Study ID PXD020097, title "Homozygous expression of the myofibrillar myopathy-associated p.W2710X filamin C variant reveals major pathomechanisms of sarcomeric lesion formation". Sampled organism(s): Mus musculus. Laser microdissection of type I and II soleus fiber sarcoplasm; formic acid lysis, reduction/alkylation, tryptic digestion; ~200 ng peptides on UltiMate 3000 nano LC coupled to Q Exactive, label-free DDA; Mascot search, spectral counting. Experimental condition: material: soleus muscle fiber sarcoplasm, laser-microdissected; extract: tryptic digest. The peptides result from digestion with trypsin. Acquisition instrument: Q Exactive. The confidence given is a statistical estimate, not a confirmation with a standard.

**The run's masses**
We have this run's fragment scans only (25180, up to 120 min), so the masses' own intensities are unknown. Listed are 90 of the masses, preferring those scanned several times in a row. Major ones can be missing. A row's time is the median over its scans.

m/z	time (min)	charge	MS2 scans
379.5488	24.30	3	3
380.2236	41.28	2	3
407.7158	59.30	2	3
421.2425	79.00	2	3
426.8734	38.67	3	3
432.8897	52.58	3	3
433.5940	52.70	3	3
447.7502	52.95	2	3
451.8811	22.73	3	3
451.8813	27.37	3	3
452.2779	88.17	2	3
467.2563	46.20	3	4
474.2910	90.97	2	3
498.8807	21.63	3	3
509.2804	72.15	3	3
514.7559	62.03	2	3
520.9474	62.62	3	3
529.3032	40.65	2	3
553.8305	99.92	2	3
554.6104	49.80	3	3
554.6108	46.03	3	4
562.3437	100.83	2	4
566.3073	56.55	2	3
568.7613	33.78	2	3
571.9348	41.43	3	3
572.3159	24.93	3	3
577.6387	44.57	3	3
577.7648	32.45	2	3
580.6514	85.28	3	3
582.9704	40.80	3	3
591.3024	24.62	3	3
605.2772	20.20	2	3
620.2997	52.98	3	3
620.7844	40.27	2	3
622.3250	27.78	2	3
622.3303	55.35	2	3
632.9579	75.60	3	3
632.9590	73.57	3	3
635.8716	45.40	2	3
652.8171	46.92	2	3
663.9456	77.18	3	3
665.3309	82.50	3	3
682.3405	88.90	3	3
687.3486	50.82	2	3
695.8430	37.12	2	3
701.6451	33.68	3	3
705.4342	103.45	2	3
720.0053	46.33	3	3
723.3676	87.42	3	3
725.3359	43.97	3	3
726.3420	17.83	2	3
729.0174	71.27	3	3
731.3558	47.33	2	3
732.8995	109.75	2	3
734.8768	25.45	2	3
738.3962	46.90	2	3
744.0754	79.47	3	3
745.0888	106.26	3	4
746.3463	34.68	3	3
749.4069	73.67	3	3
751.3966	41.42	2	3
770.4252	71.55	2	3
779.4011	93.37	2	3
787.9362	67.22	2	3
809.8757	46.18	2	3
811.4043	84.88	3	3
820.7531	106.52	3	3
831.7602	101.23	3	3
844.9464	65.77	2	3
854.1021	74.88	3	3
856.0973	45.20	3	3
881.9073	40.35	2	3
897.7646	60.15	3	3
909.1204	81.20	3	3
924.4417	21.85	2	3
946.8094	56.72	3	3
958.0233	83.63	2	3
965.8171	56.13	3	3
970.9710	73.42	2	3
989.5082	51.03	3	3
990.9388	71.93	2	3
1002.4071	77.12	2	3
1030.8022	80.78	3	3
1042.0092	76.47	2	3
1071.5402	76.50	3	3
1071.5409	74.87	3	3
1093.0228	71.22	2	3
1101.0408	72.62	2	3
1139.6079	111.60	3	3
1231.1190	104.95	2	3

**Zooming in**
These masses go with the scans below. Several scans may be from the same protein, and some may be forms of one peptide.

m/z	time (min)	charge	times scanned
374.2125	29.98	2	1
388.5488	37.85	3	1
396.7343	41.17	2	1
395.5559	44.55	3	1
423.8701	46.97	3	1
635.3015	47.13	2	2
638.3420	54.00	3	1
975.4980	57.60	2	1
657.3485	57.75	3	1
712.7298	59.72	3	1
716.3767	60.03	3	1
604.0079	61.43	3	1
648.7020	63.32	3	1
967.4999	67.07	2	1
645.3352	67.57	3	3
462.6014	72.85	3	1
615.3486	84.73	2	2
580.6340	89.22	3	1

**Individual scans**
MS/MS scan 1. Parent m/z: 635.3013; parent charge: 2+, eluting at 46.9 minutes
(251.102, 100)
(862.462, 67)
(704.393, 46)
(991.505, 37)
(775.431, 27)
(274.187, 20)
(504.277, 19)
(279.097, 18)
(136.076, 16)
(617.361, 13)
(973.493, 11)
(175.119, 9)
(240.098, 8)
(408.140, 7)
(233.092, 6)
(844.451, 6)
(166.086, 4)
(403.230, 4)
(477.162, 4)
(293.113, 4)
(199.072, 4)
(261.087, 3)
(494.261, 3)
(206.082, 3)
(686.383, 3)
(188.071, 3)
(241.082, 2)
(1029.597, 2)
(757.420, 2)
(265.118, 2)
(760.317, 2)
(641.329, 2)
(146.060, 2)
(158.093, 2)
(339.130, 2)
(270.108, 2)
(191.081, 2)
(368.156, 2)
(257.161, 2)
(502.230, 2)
ID: DYESASLTEVR
Match confidence: very strong
Protein: Alpha-actinin-2 (Actn2, Q9JI91)
Labelled peaks: 136.08 Y immonium; 158.09 y_1-NH3+; 175.12 y_1+; 251.10 a_2+; 257.16 y_2-NH3+; 261.09 b_2-H2O+; 265.12 int. YE-CO; 274.19 y_2+; 279.10 b_2+; 293.11 int. YE; 403.23 y_3+; 408.14 b_3+; 477.16 b_4-H2O+; 504.28 y_4+; 617.36 y_5+; 686.38 y_6-H2O+; 704.39 y_6+; 757.42 y_7-H2O+; 775.43 y_7+; 844.45 y_8-H2O+; 862.46 y_8+; 973.49 y_9-H2O+; 991.51 y_9+

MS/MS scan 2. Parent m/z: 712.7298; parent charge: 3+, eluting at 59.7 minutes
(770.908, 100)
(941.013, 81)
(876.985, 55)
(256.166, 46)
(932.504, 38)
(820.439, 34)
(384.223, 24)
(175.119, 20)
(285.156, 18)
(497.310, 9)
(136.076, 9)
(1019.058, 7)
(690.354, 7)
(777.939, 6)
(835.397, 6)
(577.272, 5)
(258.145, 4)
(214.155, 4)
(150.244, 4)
ID: VK(+27.99)QLVPVRDQSLQEELAR
Match confidence: very weak
Protein: Alpha-actinin-2 (Actn2, Q9JI91), if the peptide is right
Labelled peaks: 175.12 y_1+; 256.17 b_2+; 285.16 int. K(+27.99)Q; 384.22 b_3+; 497.31 b_4+; 770.91 y_13++; 820.44 y_14++; 876.99 y_15++; 932.50 y_16-NH3++; 941.01 y_16++; 1019.06 y_17++

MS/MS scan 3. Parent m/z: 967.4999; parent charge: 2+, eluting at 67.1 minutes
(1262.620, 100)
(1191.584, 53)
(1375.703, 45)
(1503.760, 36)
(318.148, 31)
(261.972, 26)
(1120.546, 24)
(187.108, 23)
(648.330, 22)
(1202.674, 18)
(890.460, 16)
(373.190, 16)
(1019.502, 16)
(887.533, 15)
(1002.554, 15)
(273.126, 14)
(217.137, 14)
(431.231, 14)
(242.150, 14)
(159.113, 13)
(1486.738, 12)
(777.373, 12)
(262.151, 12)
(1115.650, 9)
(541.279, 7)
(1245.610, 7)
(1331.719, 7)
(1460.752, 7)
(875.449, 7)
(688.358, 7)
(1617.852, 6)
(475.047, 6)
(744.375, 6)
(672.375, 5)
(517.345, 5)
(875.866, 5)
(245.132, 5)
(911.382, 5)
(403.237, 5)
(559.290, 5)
ID: SVMLQIAATELEKEESR
Match confidence: very strong
Protein: Troponin I, fast skeletal muscle (Tnni2, P13412)
Labelled peaks: 159.11 a_2+; 187.11 b_2+; 217.14 int. ML-CO; 242.15 int. LQ; 245.13 int. ML; 262.15 y_2+; 318.15 b_3+; 373.19 int. MLQ; 403.24 a_4+; 431.23 b_4+; 541.28 b_5-H2O+; 559.29 b_5+; 648.33 y_5+; 672.38 b_6+; 688.36 y_12++; 777.37 y_6+; 890.46 y_7+; 1019.50 y_8+; 1120.55 y_9+; 1191.58 y_10+; 1262.62 y_11+; 1375.70 y_12+; 1486.74 y_13-NH3+; 1503.76 y_13+

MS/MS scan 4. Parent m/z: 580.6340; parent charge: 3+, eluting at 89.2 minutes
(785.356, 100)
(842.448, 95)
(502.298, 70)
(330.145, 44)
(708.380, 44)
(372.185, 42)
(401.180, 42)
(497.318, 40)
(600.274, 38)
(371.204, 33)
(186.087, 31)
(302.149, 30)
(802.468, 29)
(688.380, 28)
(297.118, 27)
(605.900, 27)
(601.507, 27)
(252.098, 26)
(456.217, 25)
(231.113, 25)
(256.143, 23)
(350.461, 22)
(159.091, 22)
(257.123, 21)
ID: (-17.03)-QFAAQANAIGPWIQNK
Match confidence: strong
Protein: Alpha-actinin-2 (Actn2, Q9JI91)
Labelled peaks: 159.09 W immonium; 186.09 int. AN; 231.11 a_2+; 257.12 int. ANA; 302.15 a_3+; 330.15 b_3+; 371.20 y_3-H2O+; 372.19 y_3-NH3+; 401.18 b_4+; 502.30 y_4+; 600.27 b_6+; 688.38 y_5+; 785.36 b_8+; 842.45 y_7+

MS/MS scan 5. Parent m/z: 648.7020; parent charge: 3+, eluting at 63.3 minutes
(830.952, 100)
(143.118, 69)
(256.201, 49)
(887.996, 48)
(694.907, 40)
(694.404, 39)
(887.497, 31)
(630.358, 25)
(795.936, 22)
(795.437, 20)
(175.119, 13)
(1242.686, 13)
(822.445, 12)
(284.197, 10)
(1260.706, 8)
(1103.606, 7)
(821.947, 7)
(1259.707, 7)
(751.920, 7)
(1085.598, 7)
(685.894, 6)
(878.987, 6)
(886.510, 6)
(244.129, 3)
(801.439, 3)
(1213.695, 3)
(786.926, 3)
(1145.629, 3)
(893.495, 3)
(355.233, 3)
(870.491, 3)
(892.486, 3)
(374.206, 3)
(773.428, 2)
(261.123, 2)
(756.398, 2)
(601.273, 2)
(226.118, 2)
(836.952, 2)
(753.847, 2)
ID: (+57.02)-ILASDKPYILAEELRR
Match confidence: strong
Protein: Alpha-actinin-2 (Actn2, Q9JI91)
Labelled peaks: 143.12 a_1+; 175.12 y_1+; 244.13 int. DK; 256.20 a_2+; 261.12 int. PY; 284.20 b_2+; 355.23 b_3+; 374.21 int. PYI; 630.36 y_10++; 685.89 y_11-NH3++; 694.40 y_11++; 694.91 y_11++ M+1; 751.92 y_12++; 756.40 y_6-NH3+; 773.43 y_6+; 786.93 y_13-NH3++; 795.44 y_13++; 795.94 y_13++ M+1; 821.95 y_14-H2O++; 822.45 y_14-NH3++; 830.95 y_14++; 878.99 y_15-NH3++; 886.51 y_7+; 887.50 y_15++; 888.00 y_15++ M+1; 1145.63 y_9-NH3+; 1259.71 y_10+; 1260.71 y_10+ M+1

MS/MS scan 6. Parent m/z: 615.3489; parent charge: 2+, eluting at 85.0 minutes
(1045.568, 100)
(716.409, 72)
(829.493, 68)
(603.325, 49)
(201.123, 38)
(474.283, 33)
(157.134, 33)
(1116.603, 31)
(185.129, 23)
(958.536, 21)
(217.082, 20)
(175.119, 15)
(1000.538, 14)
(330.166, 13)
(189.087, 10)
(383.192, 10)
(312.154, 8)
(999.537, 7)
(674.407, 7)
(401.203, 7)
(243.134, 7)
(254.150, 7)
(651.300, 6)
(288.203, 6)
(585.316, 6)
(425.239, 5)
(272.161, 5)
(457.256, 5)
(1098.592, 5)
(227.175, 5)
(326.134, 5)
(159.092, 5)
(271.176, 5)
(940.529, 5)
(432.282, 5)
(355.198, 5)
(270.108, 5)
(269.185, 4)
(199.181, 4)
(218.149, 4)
ID: LASELLEWIR
Match confidence: very strong
Protein: Alpha-actinin-2 (Actn2, Q9JI91) (or a close relative)
Labelled peaks: 157.13 a_2+; 159.09 W immonium; 175.12 y_1+; 185.13 b_2+; 189.09 int. SE-CO; 199.18 int. LL-CO; 217.08 int. SE; 227.18 int. LL; 243.13 int. EL; 254.15 b_3-H2O+; 271.18 y_2-NH3+; 272.16 b_3+; 288.20 y_2+; 312.15 int. SEL-H2O; 330.17 int. SEL; 383.19 b_4-H2O+; 401.20 b_4+; 457.26 y_3-NH3+; 474.28 y_3+; 585.32 y_4-H2O+; 603.33 y_4+; 716.41 y_5+; 829.49 y_6+; 940.53 y_7-H2O+; 958.54 y_7+; 1045.57 y_8+; 1098.59 y_9-H2O+; 1116.60 y_9+

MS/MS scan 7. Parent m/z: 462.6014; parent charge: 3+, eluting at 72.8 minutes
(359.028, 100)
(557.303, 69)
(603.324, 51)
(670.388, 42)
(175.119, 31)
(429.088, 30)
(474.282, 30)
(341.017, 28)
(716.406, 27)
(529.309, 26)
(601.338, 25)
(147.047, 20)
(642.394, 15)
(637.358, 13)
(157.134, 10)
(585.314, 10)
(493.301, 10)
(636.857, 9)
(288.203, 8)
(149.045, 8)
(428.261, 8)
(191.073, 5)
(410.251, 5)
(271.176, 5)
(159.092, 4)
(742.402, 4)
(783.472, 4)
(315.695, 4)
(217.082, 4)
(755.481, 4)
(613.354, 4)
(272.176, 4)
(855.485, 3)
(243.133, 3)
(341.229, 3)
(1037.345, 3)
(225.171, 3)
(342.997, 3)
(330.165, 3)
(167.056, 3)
Compared with scan 6, this peptide measures about 156.10 Da heavier. Shared peaks include scan 6's y_1+, y_2+, y_3+, y_4+ and y_5+. Moved by the same mass: that scan's b_2+ to 341.23 (b_3+ here), b_3+ to 428.26 (b_4+ here), b_4+ to 557.30 (b_5+ here).
ID: RLASELLEWIR
Match confidence: very strong
Protein: Alpha-actinin-2 (Actn2, Q9JI91)
Labelled peaks: 159.09 W immonium; 175.12 y_1+; 217.08 int. SE; 243.13 int. EL; 271.18 y_2-NH3+; 288.20 y_2+; 330.17 int. SEL; 341.23 b_3+; 410.25 b_4-H2O+; 428.26 b_4+; 474.28 y_3+; 529.31 a_5+; 557.30 b_5+; 585.31 y_4-H2O+; 603.32 y_4+; 642.39 a_6+; 670.39 b_6+; 716.41 y_5+; 755.48 a_7+; 783.47 b_7+

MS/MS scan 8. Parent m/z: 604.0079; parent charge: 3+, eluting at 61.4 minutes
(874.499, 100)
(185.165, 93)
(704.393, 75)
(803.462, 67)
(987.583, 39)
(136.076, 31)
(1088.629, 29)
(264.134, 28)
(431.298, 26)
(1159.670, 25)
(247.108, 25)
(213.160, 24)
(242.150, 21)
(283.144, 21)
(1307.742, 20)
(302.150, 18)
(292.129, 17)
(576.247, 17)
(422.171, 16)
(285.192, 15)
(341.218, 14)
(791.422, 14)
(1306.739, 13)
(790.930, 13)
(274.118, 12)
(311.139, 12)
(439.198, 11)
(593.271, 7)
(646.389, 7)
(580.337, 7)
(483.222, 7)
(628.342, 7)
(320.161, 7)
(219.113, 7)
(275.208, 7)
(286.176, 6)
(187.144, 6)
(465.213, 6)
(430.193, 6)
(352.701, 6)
ID: VIQYFATIAATGDLAKK
Match confidence: very strong
Protein: Myosin-3 (Myh3, P13541)
Labelled peaks: 136.08 Y immonium; 185.17 a_2+; 213.16 b_2+; 219.11 int. FA; 242.15 int. IQ; 264.13 int. QY-CO; 275.21 y_2+; 283.14 int. YF-CO; 286.18 int. ATI; 292.13 int. QY; 302.15 int. FAT-H2O; 311.14 int. YF; 320.16 int. FAT; 341.22 b_3+; 439.20 int. QYF; 483.22 int. YFAT; 580.34 y_12++; 803.46 y_8+; 874.50 y_9+; 987.58 y_10+; 1088.63 y_11+; 1159.67 y_12+; 1306.74 y_13+; 1307.74 y_13+ M+1

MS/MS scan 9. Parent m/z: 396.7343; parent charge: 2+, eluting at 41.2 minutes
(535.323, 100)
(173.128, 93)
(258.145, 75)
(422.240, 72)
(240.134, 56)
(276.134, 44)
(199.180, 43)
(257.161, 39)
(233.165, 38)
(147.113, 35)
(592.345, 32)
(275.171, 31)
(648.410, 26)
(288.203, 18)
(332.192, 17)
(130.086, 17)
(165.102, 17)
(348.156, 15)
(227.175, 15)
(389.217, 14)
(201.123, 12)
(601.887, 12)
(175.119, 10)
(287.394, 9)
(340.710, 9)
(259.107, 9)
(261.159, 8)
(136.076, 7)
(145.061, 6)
ID: GSLLFQK
Match confidence: strong
Protein: Myozenin-3 (Myoz3, Q8R4E4)
Labelled peaks: 130.09 y_1-NH3+; 145.06 b_2+; 147.11 y_1+; 173.13 int. SL-CO; 199.18 int. LL-CO; 201.12 int. SL; 227.18 int. LL; 233.17 int. LF-CO; 240.13 b_3-H2O+; 257.16 y_2-H2O+; 258.15 b_3+; 261.16 int. LF; 275.17 y_2+; 276.13 int. FQ; 389.22 int. LFQ; 422.24 y_3+; 535.32 y_4+; 648.41 y_5+

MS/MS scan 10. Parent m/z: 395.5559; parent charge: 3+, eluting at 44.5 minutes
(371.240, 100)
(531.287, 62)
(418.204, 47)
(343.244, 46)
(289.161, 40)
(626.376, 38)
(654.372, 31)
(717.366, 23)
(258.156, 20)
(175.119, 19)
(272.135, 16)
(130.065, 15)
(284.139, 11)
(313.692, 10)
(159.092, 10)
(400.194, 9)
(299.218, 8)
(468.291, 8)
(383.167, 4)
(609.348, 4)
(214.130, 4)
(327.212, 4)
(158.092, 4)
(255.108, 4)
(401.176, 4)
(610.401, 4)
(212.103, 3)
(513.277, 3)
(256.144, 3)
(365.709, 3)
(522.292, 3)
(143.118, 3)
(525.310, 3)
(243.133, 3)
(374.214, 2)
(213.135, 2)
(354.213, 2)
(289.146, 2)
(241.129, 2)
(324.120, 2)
ID: RTIPWLENR
Match confidence: very strong
Protein: Alpha-actinin-2 (Actn2, Q9JI91) (or a close relative)
Labelled peaks: 158.09 y_1-NH3+; 159.09 W immonium; 175.12 y_1+; 241.13 b_2-NH3+; 243.13 int. LE; 256.14 int. PW-CO; 258.16 b_2+; 272.14 y_2-NH3+; 284.14 int. PW; 289.16 y_2+; 343.24 a_3+; 354.21 b_3-NH3+; 371.24 b_3+; 400.19 y_3-H2O+; 401.18 y_3-NH3+; 418.20 y_3+; 468.29 b_4+; 513.28 y_4-H2O+; 531.29 y_4+; 626.38 a_5+; 654.37 b_5+; 717.37 y_5+

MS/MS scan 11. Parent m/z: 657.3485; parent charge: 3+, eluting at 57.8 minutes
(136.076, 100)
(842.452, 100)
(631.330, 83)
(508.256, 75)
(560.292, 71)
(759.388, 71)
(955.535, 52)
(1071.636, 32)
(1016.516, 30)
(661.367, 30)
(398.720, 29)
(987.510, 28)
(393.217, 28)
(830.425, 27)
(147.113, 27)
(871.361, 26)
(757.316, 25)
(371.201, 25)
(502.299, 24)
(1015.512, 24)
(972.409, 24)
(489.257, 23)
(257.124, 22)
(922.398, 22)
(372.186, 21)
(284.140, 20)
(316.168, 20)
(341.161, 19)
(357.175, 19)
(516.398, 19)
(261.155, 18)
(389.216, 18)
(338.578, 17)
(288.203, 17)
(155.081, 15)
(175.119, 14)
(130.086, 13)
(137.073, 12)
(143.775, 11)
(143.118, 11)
Relative to scan 4, the neutral mass is about 230.14 Da heavier. Recurring here: that scan's y_4+ and y_7+. Moved by the same mass: scan 4's b_3+ to 560.29 (b_4+ here), b_4+ to 631.33 (b_5+ here), b_6+ to 830.43 (b_7+ here), b_8+ to 1015.51 (b_9+ here).
ID: (+57.02)-RQFAAQANAIGPWIQNK
Match confidence: moderate
Protein: Alpha-actinin-2 (Actn2, Q9JI91), if the peptide is right
Labelled peaks: 130.09 y_1-NH3+; 147.11 y_1+; 155.08 int. GP; 257.12 int. ANA; 261.16 y_2+; 284.14 int. PW; 316.17 b_5++; 341.16 int. GPW; 371.20 y_3-H2O+; 372.19 y_3-NH3+; 389.22 y_3+; 393.22 y_6++; 489.26 b_3+; 502.30 y_4+; 508.26 b_9++; 560.29 b_4+; 631.33 b_5+; 759.39 b_6+; 830.43 b_7+; 842.45 y_7+; 955.54 y_8+; 987.51 a_9+; 1015.51 b_9+; 1016.52 b_9+ M+1

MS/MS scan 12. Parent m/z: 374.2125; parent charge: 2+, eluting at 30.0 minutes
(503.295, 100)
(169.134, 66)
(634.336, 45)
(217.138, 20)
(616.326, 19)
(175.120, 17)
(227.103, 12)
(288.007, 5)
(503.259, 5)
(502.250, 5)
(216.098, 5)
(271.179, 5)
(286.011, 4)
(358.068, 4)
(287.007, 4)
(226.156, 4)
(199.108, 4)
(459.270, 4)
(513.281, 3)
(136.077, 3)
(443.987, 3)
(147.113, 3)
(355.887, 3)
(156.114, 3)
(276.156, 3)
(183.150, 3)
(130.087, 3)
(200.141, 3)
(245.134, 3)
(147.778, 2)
ID: none found

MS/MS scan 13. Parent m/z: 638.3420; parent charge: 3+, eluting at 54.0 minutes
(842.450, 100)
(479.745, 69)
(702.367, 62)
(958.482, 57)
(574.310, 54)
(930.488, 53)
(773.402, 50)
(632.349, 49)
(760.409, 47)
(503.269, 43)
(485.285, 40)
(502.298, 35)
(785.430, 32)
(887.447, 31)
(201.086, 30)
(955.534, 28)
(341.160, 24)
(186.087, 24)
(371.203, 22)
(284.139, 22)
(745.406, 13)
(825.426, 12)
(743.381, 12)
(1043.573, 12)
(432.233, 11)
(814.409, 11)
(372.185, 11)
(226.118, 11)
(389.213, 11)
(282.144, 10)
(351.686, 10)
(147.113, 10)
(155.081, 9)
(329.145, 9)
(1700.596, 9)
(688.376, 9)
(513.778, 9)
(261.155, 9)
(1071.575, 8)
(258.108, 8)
Against scan 4, the neutral mass is about 173.12 Da heavier. Recurring here: that scan's y_4+, y_5+ and y_7+. Shifted by that mass: that scan's b_3+ to 503.27 (b_4+ here), b_4+ to 574.31 (b_5+ here), b_6+ to 773.40 (b_7+ here), b_8+ to 958.48 (b_9+ here).
ID: RQFAAQANAIGPWIQNK
Match confidence: very strong
Protein: Alpha-actinin-2 (Actn2, Q9JI91)
Labelled peaks: 147.11 y_1+; 155.08 int. GP; 186.09 int. AN; 261.16 y_2+; 284.14 int. PW; 341.16 int. GPW; 351.69 b_6++; 371.20 y_3-H2O+; 372.19 y_3-NH3+; 389.21 y_3+; 432.23 b_3+; 479.75 b_9++; 502.30 y_4+; 503.27 b_4+; 574.31 b_5+; 688.38 y_5+; 702.37 b_6+; 745.41 a_7+; 773.40 b_7+; 785.43 y_6+; 825.43 y_7-NH3+; 842.45 y_7+; 887.45 b_8+; 930.49 a_9+; 955.53 y_8+; 958.48 b_9+; 1043.57 a_10+; 1071.58 b_10+

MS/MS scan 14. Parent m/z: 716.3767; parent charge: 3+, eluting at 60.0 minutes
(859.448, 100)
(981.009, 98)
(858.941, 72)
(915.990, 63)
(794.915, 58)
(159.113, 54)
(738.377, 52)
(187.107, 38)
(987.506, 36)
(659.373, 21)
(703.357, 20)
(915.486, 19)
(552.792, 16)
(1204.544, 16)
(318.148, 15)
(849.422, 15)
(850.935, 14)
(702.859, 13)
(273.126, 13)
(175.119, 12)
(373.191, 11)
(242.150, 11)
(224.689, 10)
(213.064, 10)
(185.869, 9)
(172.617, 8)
ID: SVMLQIAATELEK(+57.02)EESRR
Match confidence: very weak
Other possibilities: SVMLQIAATE(+57.02)LEKEESRR, very weak; SVMLQIAATELE(+57.02)KEESRR, very weak; SVMLQIAATELEKE(+57.02)ESRR, very weak
Same sequence; the site is what is uncertain.
Protein: Troponin I, fast skeletal muscle (Tnni2, P13412), if the peptide is right
Labelled peaks, assuming the first: 159.11 a_2+; 175.12 y_1+; 187.11 b_2+; 242.15 int. LQ; 318.15 b_3+; 373.19 int. MLQ; 702.86 y_11++; 703.36 y_11++ M+1; 738.38 y_12++; 794.92 y_13++; 858.94 y_14++; 859.45 y_14++ M+1; 915.49 b_9+; 981.01 y_16++

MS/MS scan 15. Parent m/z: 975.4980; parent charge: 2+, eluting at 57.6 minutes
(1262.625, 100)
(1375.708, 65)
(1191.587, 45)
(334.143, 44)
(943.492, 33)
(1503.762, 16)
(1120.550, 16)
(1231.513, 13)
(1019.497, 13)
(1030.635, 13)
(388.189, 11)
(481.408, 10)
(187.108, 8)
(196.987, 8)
Compared with scan 3, the neutral mass is about 16.00 Da heavier. The peaks in common include scan 3's b_2+, y_8+, y_9+, y_10+, y_11+, y_12+ and y_13+. Shifted by that mass: that scan's b_3+ to 334.14.
ID: SVM(+15.99)LQIAATELEKEESR
Match confidence: very strong
Protein: Troponin I, fast skeletal muscle (Tnni2, P13412)
Labelled peaks: 187.11 b_2+; 334.14 b_3+; 943.49 prec-CH4SO++; 1019.50 y_8+; 1120.55 y_9+; 1191.59 y_10+; 1262.63 y_11+; 1375.71 y_12+; 1503.76 y_13+

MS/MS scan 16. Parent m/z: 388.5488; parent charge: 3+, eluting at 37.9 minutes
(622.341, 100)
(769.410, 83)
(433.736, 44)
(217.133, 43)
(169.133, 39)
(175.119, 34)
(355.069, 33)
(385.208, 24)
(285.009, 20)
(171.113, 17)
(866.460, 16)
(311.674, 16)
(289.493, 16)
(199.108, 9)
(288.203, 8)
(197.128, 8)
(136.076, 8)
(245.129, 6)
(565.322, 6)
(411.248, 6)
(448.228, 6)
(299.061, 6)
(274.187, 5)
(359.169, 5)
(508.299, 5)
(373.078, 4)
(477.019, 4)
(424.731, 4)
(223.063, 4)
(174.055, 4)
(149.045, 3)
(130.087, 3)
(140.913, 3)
ID: TPVPFGGPHVR
Match confidence: very strong
Protein: Myozenin-3 (Myoz3, Q8R4E4)
Labelled peaks: 169.13 int. PV-CO; 171.11 a_2+; 175.12 y_1+; 197.13 int. PV; 199.11 b_2+; 217.13 int. PF-CO; 245.13 int. PF; 274.19 y_2+; 289.49 y_8+++; 311.67 y_6++; 359.17 int. PFGG; 385.21 y_7++; 411.25 y_3+; 433.74 y_8++; 508.30 y_4+; 565.32 y_5+; 622.34 y_6+; 769.41 y_7+; 866.46 y_8+

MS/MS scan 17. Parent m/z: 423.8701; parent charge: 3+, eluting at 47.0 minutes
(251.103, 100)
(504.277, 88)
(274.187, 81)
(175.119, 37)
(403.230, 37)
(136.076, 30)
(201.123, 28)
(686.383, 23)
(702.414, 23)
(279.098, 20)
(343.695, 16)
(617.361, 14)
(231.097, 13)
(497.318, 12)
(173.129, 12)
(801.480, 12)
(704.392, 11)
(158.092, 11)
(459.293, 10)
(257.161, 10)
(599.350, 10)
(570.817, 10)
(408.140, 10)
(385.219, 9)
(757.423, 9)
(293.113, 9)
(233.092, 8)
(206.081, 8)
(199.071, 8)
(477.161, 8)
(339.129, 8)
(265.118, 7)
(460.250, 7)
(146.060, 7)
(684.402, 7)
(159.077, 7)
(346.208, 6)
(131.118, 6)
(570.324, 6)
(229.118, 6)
Same neutral mass as scan 1, at another charge and at about the same time. Shared peaks include scan 1's b_2+, b_3+, y_1+, y_2+, y_3+, y_4+, y_5+ and y_6+.
ID: DYESASLTEVR
Match confidence: very strong
Protein: Alpha-actinin-2 (Actn2, Q9JI91)
Labelled peaks: 136.08 Y immonium; 158.09 y_1-NH3+; 159.08 int. SA; 173.13 int. SL-CO; 175.12 y_1+; 201.12 int. SL; 229.12 int. EV; 231.10 int. TE; 251.10 a_2+; 257.16 y_2-NH3+; 265.12 int. YE-CO; 274.19 y_2+; 279.10 b_2+; 293.11 int. YE; 343.70 y_6-H2O++; 385.22 y_3-H2O+; 403.23 y_3+; 408.14 b_3+; 477.16 b_4-H2O+; 504.28 y_4+; 599.35 y_5-H2O+; 617.36 y_5+; 686.38 y_6-H2O+; 704.39 y_6+; 757.42 y_7-H2O+
Probably co-isolated: LQDLVDKLQAK [z=3] - 346.21 y_3+; 459.29 y_4+; 702.41 y_6+; 801.48 y_7+

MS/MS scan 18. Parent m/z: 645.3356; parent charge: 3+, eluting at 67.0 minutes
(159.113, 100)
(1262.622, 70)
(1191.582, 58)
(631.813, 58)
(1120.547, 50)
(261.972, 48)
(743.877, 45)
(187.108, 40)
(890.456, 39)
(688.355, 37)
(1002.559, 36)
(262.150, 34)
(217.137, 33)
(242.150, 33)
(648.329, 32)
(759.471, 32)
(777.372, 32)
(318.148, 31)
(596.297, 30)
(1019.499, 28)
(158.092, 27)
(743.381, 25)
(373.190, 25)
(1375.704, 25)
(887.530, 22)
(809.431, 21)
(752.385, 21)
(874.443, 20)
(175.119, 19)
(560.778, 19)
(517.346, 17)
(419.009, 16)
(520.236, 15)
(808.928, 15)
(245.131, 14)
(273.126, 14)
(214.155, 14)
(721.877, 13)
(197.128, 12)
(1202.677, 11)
The same neutral mass as scan 3, in a different charge state and at about the same time. Recurring here: that scan's y_6+, y_7+, y_8+, y_9+, y_10+, y_11+, y_12+ and y_12++.
ID: SVMLQIAATELEKEESR
Match confidence: very strong
Protein: Troponin I, fast skeletal muscle (Tnni2, P13412)
Labelled peaks: 158.09 y_1-NH3+; 159.11 a_2+; 175.12 y_1+; 187.11 b_2+; 214.16 int. LQ-CO; 217.14 int. ML-CO; 242.15 int. LQ; 245.13 int. ML; 262.15 y_2+; 318.15 b_3+; 373.19 int. MLQ; 520.24 y_4+; 560.78 y_9++; 596.30 y_10++; 631.81 y_11++; 648.33 y_5+; 688.36 y_12++; 743.38 y_13-H2O++; 743.88 y_13-NH3++; 752.39 y_13++; 777.37 y_6+; 808.93 y_14++; 809.43 y_14++ M+1; 874.44 y_15++; 890.46 y_7+; 1019.50 y_8+; 1120.55 y_9+; 1191.58 y_10+; 1262.62 y_11+; 1375.70 y_12+

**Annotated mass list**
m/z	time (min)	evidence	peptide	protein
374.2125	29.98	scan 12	unlabelled	-
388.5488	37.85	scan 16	TPVPFGGPHVR	Myoz3
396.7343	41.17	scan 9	GSLLFQK	Myoz3
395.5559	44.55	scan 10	RTIPWLENR	Actn2 (or a close relative)
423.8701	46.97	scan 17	DYESASLTEVR	Actn2
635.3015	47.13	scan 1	DYESASLTEVR	Actn2
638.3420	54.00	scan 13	RQFAAQANAIGPWIQNK	Actn2
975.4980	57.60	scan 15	SVM(+15.99)LQIAATELEKEESR	Tnni2
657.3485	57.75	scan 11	(+57.02)-RQFAAQANAIGPWIQNK (uncertain)	Actn2, if the peptide is right
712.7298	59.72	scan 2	VK(+27.99)QLVPVRDQSLQEELAR (only a guess)	Actn2, if the peptide is right
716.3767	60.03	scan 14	SVMLQIAATELEK(+57.02)EESRR (only a guess)	Tnni2, if the peptide is right
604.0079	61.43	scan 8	VIQYFATIAATGDLAKK	Myh3
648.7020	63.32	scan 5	(+57.02)-ILASDKPYILAEELRR	Actn2
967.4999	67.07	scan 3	SVMLQIAATELEKEESR	Tnni2
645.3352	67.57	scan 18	SVMLQIAATELEKEESR	Tnni2
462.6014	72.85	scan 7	RLASELLEWIR	Actn2
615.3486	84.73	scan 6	LASELLEWIR	Actn2 (or a close relative)
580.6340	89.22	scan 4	(-17.03)-QFAAQANAIGPWIQNK	Actn2

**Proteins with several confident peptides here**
- Scans 1, 4, 5, 6, 7, 10, 13 and 17: 7 peptides of Alpha-actinin-2 (Actn2, Q9JI91). These scans cover residues 288-307, 428-438, 640-656 and 837-852 of its 894 residues. 2 of the peptides could also come from a close relative. Scans 2 and 11 may belong here too.
- Scans 9 and 16: 2 peptides of Myozenin-3 (Myoz3, Q8R4E4). These scans cover residues 48-54 and 191-201 of its 245 residues.